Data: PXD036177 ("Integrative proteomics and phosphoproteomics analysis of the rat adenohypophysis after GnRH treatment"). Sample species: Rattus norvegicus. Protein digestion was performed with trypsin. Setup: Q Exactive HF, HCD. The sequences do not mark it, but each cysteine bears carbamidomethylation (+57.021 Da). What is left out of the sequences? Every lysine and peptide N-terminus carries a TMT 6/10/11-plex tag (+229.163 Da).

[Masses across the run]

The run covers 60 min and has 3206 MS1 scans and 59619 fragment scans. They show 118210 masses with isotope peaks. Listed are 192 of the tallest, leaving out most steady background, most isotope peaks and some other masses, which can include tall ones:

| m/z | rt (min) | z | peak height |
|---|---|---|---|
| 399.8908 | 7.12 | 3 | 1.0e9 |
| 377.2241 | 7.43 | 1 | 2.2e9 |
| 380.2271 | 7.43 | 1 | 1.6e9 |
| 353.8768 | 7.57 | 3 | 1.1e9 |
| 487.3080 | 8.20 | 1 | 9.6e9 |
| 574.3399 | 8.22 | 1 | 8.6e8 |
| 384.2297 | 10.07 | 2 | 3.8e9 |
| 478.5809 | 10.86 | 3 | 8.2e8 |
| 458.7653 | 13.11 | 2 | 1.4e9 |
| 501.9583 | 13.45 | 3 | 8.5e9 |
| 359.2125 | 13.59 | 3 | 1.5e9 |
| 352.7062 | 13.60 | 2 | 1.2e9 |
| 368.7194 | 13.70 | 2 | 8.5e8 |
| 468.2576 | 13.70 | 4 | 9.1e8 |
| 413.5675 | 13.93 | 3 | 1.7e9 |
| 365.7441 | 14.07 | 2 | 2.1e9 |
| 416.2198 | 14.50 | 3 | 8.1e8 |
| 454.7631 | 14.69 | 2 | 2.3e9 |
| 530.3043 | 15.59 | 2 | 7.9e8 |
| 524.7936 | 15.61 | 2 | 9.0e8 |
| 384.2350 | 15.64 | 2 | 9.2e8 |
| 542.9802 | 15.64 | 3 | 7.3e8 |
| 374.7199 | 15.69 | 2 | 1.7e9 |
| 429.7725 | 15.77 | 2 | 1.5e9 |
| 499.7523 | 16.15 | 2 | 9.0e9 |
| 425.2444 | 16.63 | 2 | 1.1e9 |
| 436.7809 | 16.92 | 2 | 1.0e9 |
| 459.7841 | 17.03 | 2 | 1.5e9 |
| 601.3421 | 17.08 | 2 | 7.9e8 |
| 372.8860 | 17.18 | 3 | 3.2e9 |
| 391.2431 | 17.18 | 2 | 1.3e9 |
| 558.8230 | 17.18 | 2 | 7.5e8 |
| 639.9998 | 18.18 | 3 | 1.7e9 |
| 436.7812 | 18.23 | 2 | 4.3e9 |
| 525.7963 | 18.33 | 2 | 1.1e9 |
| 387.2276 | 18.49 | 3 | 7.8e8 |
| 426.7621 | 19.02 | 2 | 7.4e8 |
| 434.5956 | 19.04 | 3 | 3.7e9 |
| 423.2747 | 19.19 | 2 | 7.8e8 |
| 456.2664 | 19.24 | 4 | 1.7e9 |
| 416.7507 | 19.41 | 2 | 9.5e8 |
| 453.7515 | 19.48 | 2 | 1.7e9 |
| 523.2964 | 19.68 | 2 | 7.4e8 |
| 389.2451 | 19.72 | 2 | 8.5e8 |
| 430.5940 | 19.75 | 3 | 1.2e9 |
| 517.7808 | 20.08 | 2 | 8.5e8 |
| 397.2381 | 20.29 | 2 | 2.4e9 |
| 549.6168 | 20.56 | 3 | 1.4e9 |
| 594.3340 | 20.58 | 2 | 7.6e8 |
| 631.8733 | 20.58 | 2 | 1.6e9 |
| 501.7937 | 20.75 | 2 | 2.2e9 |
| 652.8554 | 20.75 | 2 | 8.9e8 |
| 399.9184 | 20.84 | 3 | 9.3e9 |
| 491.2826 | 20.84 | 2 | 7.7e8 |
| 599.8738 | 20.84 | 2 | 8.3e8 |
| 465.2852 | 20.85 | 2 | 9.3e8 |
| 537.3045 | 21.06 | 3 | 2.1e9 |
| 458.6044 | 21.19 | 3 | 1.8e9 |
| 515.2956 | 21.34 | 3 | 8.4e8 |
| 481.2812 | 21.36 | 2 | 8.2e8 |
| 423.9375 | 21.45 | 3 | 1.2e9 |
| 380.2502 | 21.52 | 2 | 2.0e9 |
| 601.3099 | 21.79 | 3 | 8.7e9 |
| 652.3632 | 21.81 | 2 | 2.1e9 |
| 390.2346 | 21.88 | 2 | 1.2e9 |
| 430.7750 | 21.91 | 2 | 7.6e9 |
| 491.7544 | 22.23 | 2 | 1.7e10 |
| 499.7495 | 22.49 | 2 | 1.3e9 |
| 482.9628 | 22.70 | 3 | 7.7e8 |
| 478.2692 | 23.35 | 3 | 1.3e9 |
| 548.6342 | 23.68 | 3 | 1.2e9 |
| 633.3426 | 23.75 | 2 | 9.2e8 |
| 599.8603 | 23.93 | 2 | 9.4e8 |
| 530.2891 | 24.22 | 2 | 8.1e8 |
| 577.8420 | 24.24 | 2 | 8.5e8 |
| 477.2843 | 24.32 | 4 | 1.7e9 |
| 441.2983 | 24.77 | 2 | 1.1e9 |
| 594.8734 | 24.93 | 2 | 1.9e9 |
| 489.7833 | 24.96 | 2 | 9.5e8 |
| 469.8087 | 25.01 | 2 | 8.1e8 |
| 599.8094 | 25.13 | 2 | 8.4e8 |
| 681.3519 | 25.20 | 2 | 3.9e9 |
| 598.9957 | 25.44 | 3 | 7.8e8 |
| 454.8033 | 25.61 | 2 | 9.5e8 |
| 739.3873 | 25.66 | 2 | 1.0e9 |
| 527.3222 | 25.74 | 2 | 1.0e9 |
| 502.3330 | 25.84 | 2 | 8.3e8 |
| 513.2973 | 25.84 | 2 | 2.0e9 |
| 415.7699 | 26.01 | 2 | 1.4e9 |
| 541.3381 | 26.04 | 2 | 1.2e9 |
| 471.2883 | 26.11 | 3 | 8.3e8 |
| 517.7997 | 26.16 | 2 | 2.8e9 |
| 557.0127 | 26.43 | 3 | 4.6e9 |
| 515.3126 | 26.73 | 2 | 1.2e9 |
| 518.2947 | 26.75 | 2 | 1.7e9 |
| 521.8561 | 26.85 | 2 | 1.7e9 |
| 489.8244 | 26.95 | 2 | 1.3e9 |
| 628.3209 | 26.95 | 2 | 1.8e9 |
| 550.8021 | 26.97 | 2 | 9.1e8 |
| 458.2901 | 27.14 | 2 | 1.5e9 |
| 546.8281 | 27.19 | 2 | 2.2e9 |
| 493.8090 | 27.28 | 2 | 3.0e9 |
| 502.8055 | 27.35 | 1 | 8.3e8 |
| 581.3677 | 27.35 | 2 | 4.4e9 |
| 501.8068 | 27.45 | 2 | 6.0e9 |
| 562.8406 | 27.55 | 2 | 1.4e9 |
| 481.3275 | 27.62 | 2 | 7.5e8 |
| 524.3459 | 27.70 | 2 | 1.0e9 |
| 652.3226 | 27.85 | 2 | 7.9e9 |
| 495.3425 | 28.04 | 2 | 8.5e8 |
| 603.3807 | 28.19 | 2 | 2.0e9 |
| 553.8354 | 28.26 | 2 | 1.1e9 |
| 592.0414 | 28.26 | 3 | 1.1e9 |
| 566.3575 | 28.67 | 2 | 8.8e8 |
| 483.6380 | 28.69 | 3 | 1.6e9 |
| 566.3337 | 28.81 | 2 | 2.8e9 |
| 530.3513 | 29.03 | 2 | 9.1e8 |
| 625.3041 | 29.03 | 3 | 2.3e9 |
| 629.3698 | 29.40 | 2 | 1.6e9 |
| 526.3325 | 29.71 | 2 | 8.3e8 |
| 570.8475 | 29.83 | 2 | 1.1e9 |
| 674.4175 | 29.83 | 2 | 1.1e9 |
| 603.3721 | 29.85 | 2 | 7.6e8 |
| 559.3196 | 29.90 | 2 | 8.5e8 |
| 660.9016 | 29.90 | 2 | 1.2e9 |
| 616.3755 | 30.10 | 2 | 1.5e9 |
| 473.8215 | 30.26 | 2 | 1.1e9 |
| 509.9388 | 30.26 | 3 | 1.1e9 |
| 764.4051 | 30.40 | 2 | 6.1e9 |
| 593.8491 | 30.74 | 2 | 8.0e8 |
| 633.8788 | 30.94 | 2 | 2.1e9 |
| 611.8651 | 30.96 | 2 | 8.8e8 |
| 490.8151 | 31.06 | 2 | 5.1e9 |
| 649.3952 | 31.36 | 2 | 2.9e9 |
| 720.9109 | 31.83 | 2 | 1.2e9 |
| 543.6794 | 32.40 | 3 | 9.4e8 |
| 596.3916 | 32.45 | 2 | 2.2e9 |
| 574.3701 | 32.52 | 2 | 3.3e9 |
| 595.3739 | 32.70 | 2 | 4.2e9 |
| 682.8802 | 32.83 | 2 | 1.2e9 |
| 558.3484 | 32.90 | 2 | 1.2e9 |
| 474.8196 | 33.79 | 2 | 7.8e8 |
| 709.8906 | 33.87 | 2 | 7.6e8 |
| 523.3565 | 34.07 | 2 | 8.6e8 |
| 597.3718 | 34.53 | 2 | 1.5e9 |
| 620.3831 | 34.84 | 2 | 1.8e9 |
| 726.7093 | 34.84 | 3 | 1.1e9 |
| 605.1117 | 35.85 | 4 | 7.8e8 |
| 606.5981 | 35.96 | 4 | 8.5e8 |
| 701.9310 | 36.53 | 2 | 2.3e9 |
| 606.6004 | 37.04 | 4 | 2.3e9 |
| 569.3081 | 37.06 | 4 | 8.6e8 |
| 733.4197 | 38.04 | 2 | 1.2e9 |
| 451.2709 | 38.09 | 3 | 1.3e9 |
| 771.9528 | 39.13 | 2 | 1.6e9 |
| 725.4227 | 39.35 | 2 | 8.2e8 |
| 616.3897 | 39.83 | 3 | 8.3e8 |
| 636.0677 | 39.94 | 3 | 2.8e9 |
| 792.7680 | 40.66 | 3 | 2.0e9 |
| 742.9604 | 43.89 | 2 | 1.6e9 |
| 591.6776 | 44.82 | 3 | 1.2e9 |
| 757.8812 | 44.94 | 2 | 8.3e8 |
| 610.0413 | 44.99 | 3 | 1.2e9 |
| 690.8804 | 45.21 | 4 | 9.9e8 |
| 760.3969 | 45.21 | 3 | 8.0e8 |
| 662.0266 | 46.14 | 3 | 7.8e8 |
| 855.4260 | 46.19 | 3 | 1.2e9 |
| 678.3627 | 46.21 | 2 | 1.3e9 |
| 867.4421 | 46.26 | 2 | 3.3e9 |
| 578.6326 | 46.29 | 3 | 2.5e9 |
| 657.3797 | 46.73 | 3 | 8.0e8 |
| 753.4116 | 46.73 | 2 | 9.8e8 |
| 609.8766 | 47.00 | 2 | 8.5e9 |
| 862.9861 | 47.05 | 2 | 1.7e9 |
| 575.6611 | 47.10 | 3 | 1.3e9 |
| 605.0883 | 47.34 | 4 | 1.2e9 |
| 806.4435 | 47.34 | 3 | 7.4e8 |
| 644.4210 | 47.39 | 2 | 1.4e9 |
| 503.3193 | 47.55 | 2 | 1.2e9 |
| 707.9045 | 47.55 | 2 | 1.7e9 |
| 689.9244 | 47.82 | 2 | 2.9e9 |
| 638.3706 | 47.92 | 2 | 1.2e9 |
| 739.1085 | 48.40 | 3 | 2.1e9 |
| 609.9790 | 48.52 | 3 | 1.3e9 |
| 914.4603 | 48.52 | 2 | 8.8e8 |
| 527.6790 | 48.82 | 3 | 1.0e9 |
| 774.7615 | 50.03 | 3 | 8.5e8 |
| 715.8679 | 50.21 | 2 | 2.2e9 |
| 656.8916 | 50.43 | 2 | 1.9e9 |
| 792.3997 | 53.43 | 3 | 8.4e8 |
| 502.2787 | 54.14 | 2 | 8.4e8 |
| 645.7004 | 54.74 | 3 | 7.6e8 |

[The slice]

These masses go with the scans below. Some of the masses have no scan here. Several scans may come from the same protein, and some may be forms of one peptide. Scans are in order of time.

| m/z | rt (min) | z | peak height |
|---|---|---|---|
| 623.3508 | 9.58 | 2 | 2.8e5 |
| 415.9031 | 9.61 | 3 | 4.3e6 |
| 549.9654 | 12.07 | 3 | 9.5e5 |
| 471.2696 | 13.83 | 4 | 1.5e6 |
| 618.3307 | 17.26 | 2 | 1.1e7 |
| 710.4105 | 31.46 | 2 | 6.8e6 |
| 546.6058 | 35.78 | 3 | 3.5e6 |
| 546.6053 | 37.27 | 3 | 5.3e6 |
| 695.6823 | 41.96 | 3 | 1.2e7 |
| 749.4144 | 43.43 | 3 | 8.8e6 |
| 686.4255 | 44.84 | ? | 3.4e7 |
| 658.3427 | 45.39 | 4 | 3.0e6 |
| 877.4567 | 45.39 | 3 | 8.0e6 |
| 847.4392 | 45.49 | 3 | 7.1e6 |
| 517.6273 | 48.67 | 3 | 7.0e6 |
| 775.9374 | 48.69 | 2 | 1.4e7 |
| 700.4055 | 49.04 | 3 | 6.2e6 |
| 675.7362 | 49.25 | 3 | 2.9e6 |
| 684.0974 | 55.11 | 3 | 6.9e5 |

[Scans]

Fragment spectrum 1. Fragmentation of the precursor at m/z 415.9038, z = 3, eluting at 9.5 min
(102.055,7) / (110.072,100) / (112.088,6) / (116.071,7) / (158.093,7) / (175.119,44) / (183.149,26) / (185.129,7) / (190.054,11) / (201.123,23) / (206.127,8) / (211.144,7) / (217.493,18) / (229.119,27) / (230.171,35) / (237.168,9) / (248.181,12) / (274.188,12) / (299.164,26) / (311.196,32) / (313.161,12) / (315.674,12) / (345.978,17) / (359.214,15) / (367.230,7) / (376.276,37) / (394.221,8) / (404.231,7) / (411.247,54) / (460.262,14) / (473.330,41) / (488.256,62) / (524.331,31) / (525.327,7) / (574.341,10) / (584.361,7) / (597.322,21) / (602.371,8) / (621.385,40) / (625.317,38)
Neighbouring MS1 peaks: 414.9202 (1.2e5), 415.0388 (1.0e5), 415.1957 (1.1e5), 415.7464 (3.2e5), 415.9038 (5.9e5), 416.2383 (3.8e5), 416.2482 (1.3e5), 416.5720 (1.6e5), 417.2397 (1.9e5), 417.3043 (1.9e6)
Labelled peaks:
175.119  y1
274.188  y2
411.247  y3
206.127  y3²⁺
524.331  y4
621.385  y5
311.196  y5²⁺
359.214  b1
488.256  b2
625.317  b3
313.161  b3²⁺
158.093  y1-NH3
394.221  y3-NH3
460.262  a2
597.322  a3
183.149  int. PL-CO
211.144  int. PL
102.055  Imm-E
110.072  Imm-H
112.088  Imm-R-NH3
230.171  intact tag
Candidate: EEHPLHVR (confidence 0.99)
Source protein: Retrotransposon-like 1 (Rtl1, M0R9G4)

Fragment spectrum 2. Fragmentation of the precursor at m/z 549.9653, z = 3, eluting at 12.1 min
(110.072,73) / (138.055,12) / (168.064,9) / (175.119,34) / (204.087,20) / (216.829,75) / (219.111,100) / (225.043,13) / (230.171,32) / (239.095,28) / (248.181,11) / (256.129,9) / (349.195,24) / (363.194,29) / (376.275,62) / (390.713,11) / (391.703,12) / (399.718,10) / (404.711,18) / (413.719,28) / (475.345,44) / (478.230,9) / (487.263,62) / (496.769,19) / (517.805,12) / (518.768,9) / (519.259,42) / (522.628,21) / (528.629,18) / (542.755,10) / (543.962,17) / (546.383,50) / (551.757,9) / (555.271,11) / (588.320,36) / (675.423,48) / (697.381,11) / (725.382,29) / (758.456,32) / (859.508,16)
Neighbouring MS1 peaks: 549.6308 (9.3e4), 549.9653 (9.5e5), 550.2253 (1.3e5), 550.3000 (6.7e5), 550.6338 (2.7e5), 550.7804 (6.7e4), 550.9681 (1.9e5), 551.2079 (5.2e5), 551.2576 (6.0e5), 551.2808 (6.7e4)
Labelled peaks:
376.275  y1
475.345  y2
546.383  y3
675.423  y4
588.320  b3
725.382  b4
363.194  b4²⁺
413.719  b5²⁺
551.757  b7²⁺
859.508  y6-CH4SO
404.711  b5-H2O²⁺
478.230  b6-H2O²⁺
542.755  b7-H2O²⁺
697.381  a4
528.629  prec-CH4SO³⁺
543.962  prec-H2O³⁺
110.072  Imm-H
230.171  intact tag
Candidate: QETHTM(ox)EAVK (confidence 0.99)
Source protein: Phenylalanine--tRNA ligase, mitochondrial (Fars2, Q6AYQ3)

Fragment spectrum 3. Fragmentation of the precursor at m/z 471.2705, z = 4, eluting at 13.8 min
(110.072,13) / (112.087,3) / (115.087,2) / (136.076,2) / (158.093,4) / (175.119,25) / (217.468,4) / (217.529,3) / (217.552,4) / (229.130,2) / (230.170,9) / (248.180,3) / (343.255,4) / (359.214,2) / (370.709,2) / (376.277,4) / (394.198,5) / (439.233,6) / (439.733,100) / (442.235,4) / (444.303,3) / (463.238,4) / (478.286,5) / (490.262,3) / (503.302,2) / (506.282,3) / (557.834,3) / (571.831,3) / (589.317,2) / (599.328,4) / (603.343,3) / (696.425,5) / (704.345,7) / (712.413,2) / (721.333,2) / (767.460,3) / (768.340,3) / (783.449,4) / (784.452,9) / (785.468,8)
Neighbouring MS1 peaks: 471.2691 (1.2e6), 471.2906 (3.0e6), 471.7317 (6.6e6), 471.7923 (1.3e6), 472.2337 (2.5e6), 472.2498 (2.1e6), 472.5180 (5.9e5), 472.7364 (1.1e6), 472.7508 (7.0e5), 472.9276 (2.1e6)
Labelled peaks:
175.119  y1
490.262  y4
603.343  y5
370.709  y6²⁺
439.233  y7²⁺
503.302  b5²⁺
571.831  b6²⁺
158.093  y1-NH3
110.072  Imm-H
112.087  Imm-R-NH3
230.170  intact tag
Candidate: KTETSHHLSLDR (confidence 0.90)
Source protein: Arf-GAP with SH3 domain, ANK repeat and PH domain-containing protein 1 (Asap1, Q1AAU6)

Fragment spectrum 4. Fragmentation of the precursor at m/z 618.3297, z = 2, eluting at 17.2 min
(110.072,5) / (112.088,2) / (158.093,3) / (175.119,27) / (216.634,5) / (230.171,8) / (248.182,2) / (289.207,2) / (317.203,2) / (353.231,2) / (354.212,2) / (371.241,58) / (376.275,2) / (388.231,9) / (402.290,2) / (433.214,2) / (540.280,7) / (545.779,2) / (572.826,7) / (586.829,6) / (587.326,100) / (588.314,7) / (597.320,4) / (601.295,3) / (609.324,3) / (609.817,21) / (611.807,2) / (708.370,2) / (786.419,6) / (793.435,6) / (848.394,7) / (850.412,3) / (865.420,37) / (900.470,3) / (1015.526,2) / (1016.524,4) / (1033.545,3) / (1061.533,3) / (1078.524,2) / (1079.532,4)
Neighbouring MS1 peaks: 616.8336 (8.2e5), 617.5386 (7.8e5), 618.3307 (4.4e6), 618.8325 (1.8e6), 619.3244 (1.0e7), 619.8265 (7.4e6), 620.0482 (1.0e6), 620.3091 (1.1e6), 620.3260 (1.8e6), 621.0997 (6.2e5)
Labelled peaks: none
Candidate: not identified

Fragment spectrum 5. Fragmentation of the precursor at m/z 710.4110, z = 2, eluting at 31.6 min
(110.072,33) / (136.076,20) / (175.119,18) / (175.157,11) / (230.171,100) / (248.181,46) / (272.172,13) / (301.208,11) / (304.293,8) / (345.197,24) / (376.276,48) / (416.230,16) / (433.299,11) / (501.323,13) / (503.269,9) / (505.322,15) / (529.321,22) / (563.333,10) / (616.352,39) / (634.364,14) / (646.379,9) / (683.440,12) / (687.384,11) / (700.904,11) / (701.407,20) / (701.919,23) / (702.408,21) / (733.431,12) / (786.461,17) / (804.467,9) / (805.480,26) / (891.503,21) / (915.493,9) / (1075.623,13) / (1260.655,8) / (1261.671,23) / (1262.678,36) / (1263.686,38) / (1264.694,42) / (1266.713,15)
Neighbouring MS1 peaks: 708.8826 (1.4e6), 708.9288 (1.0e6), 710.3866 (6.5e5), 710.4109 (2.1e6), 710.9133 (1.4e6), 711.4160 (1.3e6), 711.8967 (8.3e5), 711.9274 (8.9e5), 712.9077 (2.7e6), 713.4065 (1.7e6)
Labelled peaks:
376.276  y1
505.322  y2
634.364  y3
733.431  y4
804.467  y5
891.503  y6
1075.623  y8
345.197  b1
416.230  b2
529.321  b3
616.352  b4
687.384  b5
786.461  b6
915.493  b7
501.323  a3
701.407  prec-H2O²⁺
230.171  intact tag
Candidate: DAISAVEEK (confidence 0.99)
Source protein: KIF-binding protein (Kifbp, Q4G074)

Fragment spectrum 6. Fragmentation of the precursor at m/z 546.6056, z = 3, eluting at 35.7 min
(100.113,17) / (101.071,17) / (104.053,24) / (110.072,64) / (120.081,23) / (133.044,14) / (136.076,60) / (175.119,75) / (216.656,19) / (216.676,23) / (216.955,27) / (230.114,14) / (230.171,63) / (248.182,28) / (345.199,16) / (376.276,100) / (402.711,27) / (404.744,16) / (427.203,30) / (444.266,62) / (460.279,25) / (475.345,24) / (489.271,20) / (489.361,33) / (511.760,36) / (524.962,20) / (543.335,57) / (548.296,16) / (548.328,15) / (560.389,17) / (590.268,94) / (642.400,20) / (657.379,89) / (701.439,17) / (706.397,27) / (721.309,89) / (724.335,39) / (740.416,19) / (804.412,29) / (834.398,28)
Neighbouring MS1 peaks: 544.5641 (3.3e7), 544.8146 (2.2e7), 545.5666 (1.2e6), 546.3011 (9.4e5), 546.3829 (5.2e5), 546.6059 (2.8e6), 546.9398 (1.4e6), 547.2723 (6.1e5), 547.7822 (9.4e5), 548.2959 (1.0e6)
Labelled peaks:
175.119  y1
427.203  y3
590.268  y4
721.309  y5
834.398  y6
345.199  b1
444.266  b2
543.335  b3
657.379  b4
804.412  b5
740.416  b5-CH4SO
104.053  Imm-M
110.072  Imm-H
136.076  Imm-Y
230.171  intact tag
Candidate: DVVNM(ox)LMYHDR (confidence 0.99)
Source protein: Glycogen phosphorylase, brain form (Pygb, P53534)

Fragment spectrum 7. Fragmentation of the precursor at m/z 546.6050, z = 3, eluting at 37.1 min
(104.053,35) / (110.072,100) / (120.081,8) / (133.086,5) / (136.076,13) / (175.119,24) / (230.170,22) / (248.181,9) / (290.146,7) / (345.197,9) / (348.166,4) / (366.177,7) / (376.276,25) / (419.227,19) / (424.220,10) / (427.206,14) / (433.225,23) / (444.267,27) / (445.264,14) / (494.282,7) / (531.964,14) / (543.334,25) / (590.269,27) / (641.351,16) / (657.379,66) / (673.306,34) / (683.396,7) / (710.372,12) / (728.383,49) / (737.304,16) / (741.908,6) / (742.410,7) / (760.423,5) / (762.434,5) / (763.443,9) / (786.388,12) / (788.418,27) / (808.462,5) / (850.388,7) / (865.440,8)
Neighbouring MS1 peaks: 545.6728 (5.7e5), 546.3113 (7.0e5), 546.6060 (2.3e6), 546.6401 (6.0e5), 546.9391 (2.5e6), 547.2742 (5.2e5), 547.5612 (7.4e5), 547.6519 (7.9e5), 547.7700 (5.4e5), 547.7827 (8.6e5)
The same precursor as scan 6. A modification may sit on another residue here, which would move the fragments between the two sites. Recurring here: that scan's b1, b2, b3, b4, y1, y3 and y4.
Labelled peaks:
175.119  y1
290.146  y2
427.206  y3
590.269  y4
737.304  y5
850.388  y6
345.197  b1
444.267  b2
543.334  b3
657.379  b4
788.418  b5
673.306  y5-CH4SO
786.388  y6-CH4SO
760.423  a5
104.053  Imm-M
110.072  Imm-H
136.076  Imm-Y
230.170  intact tag
Candidate: DVVNMLM(ox)YHDR (confidence 0.99)
Source protein: Glycogen phosphorylase, brain form (Pygb, P53534)

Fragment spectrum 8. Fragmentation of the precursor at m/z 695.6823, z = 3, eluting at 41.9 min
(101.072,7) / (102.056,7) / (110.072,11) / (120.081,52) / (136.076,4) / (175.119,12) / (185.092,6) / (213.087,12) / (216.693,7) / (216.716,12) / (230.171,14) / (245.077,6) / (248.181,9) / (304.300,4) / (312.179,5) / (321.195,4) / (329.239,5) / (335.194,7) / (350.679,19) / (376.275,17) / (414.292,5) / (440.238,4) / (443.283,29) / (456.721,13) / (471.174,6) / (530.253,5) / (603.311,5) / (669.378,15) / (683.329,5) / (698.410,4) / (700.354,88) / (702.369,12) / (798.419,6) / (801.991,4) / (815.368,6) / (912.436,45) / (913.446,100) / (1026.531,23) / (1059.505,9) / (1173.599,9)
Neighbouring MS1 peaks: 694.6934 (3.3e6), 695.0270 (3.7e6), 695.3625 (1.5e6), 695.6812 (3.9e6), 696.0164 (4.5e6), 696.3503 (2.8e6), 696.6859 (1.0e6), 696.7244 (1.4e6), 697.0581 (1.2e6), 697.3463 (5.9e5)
Labelled peaks:
175.119  y1
312.179  y2
440.238  y3
700.354  y5
350.679  y5²⁺
912.436  y7
456.721  y7²⁺
1059.505  y8
530.253  y8²⁺
329.239  b1
443.283  b2
669.378  b4
798.419  b5
913.446  b6
1026.531  b7
1173.599  b8
683.329  y5-NH3
185.092  int. PD-CO
213.087  int. PD
245.077  int. ED
471.174  int. PEED
101.072  Imm-Q
102.056  Imm-E
110.072  Imm-H
120.081  Imm-F
136.076  Imm-Y
230.171  intact tag
Candidate: VNPEEDIFPDPYQHR (confidence 0.99)
Source protein: Retrotransposon-like 1 (Rtl1, M0R9G4)

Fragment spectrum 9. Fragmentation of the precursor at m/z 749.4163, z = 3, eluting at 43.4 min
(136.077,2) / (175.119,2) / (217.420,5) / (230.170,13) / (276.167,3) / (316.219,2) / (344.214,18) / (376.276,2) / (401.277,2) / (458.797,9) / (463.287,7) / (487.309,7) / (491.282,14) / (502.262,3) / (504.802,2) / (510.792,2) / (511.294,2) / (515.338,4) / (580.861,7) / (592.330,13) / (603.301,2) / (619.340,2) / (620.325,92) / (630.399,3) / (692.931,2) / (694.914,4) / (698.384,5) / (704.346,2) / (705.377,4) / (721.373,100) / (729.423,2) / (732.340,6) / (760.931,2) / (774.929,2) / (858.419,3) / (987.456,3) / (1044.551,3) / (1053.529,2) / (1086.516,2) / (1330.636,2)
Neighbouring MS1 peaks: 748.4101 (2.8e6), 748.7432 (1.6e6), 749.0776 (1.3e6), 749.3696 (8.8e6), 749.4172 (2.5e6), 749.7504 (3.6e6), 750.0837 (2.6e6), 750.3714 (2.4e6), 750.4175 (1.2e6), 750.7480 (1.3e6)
Labelled peaks:
175.119  y1
276.167  y2
502.262  y4
698.384  y6
858.419  y7
987.456  y8
1086.516  y9
1330.636  y11
458.797  b4²⁺
515.338  b5²⁺
580.861  b6²⁺
630.399  b7²⁺
694.914  b8²⁺
774.929  b9²⁺
230.170  intact tag
Candidate: KLTDIMVECPVPETR (confidence 0.90)
Source protein: Retrotransposon-like 1 (Rtl1, M0R9G4)

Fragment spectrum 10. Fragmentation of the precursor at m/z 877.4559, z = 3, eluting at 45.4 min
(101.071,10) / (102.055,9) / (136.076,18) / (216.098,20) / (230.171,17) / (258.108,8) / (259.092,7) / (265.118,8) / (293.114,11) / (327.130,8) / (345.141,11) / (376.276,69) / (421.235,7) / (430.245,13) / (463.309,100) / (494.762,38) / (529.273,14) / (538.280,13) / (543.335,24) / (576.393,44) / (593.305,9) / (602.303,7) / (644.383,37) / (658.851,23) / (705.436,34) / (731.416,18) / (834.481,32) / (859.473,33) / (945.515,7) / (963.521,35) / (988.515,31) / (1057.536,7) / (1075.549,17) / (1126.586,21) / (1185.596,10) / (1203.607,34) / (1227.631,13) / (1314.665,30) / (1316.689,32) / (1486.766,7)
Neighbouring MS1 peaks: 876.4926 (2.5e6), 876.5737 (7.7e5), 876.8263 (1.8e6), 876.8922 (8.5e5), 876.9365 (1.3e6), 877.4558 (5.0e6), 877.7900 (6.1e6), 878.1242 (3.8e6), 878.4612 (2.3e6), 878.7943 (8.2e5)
Labelled peaks:
376.276  y1
463.309  y2
576.393  y3
705.436  y4
834.481  y5
963.521  y6
1126.586  y7
1227.631  y8
1314.665  y9
543.335  b3
644.383  b4
731.416  b5
859.473  b6
988.515  b7
1075.549  b8
1203.607  b9
1316.689  b10
945.515  y6-H2O
1057.536  b8-H2O
1185.596  b9-H2O
1486.766  b12-H2O
216.098  int. SQ
258.108  int. QE
259.092  int. EE
265.118  int. TY
293.114  int. YE
327.130  int. SQE-H2O
345.141  int. SQE
101.071  Imm-Q
102.055  Imm-E
136.076  Imm-Y
230.171  intact tag
Candidate: AEITSQESQISTYEEELSK (confidence 0.99)
Source protein: Epidermal growth factor receptor pathway substrate 15 (Eps15, A0A8I5YC99)

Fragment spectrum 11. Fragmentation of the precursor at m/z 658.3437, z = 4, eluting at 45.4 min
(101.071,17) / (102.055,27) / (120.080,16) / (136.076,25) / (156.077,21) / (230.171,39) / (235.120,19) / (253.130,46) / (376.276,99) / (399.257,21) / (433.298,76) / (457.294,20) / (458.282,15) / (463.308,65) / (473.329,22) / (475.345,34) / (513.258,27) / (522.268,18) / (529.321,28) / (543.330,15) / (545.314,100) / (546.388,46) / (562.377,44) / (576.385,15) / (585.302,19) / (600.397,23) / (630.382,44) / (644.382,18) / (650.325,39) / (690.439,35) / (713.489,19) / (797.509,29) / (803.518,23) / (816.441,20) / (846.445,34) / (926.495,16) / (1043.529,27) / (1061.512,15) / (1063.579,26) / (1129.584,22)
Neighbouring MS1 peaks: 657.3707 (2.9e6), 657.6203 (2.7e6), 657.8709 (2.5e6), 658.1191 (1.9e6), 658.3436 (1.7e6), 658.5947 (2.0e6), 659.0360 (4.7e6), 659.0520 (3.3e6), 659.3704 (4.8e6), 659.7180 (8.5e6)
Same neutral mass as scan 10, in a different charge state and at about the same time. Recurring here: scan 10's b3, b4, y1 and y2.
Labelled peaks:
376.276  y1
463.308  y2
543.330  b3
644.382  b4
101.071  Imm-Q
102.055  Imm-E
136.076  Imm-Y
230.171  intact tag
Candidate: AEITSQESQISTYEEELSK (confidence 0.90)
Source protein: Epidermal growth factor receptor pathway substrate 15 (Eps15, A0A8I5YC99)

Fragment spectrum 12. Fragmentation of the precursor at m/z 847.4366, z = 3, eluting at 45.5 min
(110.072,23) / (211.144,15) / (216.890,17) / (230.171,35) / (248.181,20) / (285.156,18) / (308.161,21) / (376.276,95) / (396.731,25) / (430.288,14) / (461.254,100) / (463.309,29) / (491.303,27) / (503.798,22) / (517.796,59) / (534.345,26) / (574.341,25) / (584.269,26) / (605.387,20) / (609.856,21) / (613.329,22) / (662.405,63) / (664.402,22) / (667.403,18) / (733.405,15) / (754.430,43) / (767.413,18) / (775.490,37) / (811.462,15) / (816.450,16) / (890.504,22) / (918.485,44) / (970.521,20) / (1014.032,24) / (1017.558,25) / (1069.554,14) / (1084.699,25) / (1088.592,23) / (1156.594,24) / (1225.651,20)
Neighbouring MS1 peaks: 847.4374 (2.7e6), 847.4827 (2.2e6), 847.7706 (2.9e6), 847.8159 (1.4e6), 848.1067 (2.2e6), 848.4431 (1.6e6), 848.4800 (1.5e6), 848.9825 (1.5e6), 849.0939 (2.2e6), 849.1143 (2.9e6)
Labelled peaks:
430.288  b2
664.402  b4
396.731  b5²⁺
461.254  b6²⁺
517.796  b7²⁺
574.341  b8²⁺
609.856  b9²⁺
767.413  b12²⁺
1017.558  b7-NH3
110.072  Imm-H
230.171  intact tag
Candidate: SLPHQEILAADEVLQESEM(ox)R (confidence 0.90)
Source protein: Zinc finger protein 148 (Znf148, Q62806)

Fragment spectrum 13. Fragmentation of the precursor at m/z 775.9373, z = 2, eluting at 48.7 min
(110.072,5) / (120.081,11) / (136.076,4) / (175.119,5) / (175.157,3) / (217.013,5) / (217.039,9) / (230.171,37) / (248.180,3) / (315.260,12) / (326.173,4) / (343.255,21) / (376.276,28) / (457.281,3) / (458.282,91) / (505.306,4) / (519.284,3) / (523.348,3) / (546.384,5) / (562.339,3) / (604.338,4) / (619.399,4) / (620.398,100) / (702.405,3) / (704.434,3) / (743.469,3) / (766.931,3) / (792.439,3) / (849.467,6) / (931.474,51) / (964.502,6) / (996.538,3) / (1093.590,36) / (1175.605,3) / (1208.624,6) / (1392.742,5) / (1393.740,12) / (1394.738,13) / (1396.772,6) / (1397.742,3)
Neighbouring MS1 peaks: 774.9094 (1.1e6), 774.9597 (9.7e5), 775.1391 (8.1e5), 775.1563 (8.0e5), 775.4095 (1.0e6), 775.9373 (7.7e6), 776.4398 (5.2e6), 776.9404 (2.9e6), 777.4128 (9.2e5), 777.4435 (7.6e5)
Labelled peaks:
376.276  y1
523.348  y2
620.398  y3
849.467  y6
996.538  y7
1093.590  y8
1208.624  y9
343.255  b1
458.282  b2
702.405  b4
931.474  b7
1175.605  b9
315.260  a1
766.931  prec-H2O²⁺
120.081  Imm-F
230.171  intact tag
Candidate: IDPFGGDPFK (confidence 0.99)
Source protein: Epidermal growth factor receptor pathway substrate 15 (Eps15, A0A8I5YC99)

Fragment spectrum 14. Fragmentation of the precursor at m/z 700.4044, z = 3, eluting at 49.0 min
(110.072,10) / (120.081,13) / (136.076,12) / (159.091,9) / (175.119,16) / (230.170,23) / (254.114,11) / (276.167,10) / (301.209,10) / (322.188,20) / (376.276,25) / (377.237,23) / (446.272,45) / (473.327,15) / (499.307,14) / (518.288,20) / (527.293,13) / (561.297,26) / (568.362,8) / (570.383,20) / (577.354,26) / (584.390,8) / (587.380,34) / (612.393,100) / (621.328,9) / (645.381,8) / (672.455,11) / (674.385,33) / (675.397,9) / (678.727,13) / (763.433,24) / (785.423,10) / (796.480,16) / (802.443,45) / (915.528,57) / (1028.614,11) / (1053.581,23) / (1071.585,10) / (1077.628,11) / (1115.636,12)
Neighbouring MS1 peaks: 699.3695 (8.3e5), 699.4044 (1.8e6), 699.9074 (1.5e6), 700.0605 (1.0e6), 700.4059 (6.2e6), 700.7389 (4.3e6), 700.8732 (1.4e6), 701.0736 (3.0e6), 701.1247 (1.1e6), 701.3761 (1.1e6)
Labelled peaks:
175.119  y1
276.167  y2
446.272  y4
561.297  y5
674.385  y6
802.443  y7
915.528  y8
1028.614  y9
1115.636  y10
301.209  b1
499.307  b3
612.393  b4
796.480  b6
1071.585  b9
785.423  y7-NH3
1053.581  b9-H2O
230.170  intact tag
Candidate: APTLPSSTSILQLDGLTR (confidence 0.99)
Source protein: Mediator of RNA polymerase II transcription subunit 16 (Med16, A6K8V2)

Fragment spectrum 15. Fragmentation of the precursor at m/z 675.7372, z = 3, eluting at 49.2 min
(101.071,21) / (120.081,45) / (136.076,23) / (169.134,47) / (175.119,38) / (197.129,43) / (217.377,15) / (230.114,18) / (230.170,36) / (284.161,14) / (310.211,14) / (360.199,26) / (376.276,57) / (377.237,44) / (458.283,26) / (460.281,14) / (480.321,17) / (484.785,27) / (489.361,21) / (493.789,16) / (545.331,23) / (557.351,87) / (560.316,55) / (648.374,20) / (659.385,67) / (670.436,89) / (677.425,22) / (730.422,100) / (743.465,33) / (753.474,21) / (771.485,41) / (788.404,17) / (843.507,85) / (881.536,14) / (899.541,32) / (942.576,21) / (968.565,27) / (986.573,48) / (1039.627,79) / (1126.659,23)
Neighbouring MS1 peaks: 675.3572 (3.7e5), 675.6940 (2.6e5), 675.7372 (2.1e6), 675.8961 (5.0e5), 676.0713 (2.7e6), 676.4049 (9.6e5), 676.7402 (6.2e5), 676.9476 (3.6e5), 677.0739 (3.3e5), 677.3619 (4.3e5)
Labelled peaks:
175.119  y1
360.199  y3
560.316  y5
659.385  y6
730.422  y7
843.507  y8
942.576  y9
1039.627  y10
1126.659  y11
458.283  b2
557.351  b3
670.436  b4
771.485  b5
899.541  b6
986.573  b7
753.474  b5-H2O
881.536  b6-H2O
968.565  b7-H2O
169.134  int. PV-CO
197.129  int. PV
230.114  int. TQ
284.161  int. SPV
310.211  int. PVL
480.321  int. PVLAV
101.071  Imm-Q
230.170  intact tag
Candidate: DIVLTQSPVLAVSLGQR (confidence 0.99)
Source protein: Ig-like domain-containing protein (ENSRNOG00000070134, A0A8I6GA77)

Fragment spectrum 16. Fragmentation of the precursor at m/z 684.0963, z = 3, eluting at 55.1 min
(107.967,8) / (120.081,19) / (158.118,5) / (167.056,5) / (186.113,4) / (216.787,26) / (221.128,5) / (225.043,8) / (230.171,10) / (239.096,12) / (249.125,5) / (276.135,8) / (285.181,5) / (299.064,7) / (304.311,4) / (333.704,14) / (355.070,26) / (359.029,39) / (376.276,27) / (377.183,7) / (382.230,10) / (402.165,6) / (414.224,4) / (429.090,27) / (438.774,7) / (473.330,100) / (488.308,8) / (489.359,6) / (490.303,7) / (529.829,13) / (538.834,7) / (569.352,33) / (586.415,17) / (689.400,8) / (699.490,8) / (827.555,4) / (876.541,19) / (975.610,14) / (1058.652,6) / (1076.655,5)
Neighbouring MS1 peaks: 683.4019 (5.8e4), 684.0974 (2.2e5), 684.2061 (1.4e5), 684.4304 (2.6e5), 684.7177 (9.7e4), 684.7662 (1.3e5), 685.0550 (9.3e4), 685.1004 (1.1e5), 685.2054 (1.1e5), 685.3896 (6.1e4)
Labelled peaks:
376.276  y1
473.330  y2
586.415  y3
827.555  y5
569.352  b3
876.541  b6
975.610  b7
1076.655  b8
529.829  y7-NH3²⁺
1058.652  b8-H2O
221.128  int. TF-CO
249.125  int. TF
276.135  int. FQ
377.183  int. TFQ
120.081  Imm-F
230.171  intact tag
Candidate: EPLPPIVTFQLIPK (confidence 0.99)
Source protein: Neurogenic locus notch homolog protein 2 (Notch2, Q9QW30)

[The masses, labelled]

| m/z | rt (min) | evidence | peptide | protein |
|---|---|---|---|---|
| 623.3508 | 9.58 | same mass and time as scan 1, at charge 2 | EEHPLHVR | Rtl1 |
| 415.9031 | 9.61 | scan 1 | EEHPLHVR | Rtl1 |
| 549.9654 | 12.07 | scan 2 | QETHTM(ox)EAVK | Fars2 |
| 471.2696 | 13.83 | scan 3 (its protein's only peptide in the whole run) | KTETSHHLSLDR | Asap1 (rests on one peptide) |
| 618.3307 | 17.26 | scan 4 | unlabelled | - |
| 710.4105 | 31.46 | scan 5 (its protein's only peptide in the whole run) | DAISAVEEK | Kifbp (rests on one peptide) |
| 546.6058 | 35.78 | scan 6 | DVVNM(ox)LMYHDR | Pygb |
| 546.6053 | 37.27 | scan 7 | DVVNMLM(ox)YHDR | Pygb |
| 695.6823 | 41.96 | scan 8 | VNPEEDIFPDPYQHR | Rtl1 |
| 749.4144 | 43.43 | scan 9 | KLTDIMVECPVPETR | Rtl1 |
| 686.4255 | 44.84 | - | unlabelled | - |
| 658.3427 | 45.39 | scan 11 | AEITSQESQISTYEEELSK | Eps15 |
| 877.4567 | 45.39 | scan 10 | AEITSQESQISTYEEELSK | Eps15 |
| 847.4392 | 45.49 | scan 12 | SLPHQEILAADEVLQESEM(ox)R | Znf148 |
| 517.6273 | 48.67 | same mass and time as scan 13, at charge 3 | IDPFGGDPFK | Eps15 |
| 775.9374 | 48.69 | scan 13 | IDPFGGDPFK | Eps15 |
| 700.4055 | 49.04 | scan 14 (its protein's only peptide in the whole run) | APTLPSSTSILQLDGLTR | Med16 (rests on one peptide) |
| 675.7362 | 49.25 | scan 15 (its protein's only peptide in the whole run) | DIVLTQSPVLAVSLGQR | Ig-like domain-containing protein (A0A8I6GA77) (rests on one peptide) |
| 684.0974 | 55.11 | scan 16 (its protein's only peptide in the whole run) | EPLPPIVTFQLIPK | Notch2 (rests on one peptide) |

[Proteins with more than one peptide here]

- Scans 1, 8 and 9: 3 peptides of Retrotransposon-like 1 (Rtl1, M0R9G4). These scans cover residues 1018-1025, 1067-1081 and 1489-1503 of its 1635 residues.
- Scans 10, 11 and 13: 2 peptides of Epidermal growth factor receptor pathway substrate 15 (Eps15, A0A8I5YC99). These scans cover residues 467-485 and 675-684 of its 933 residues.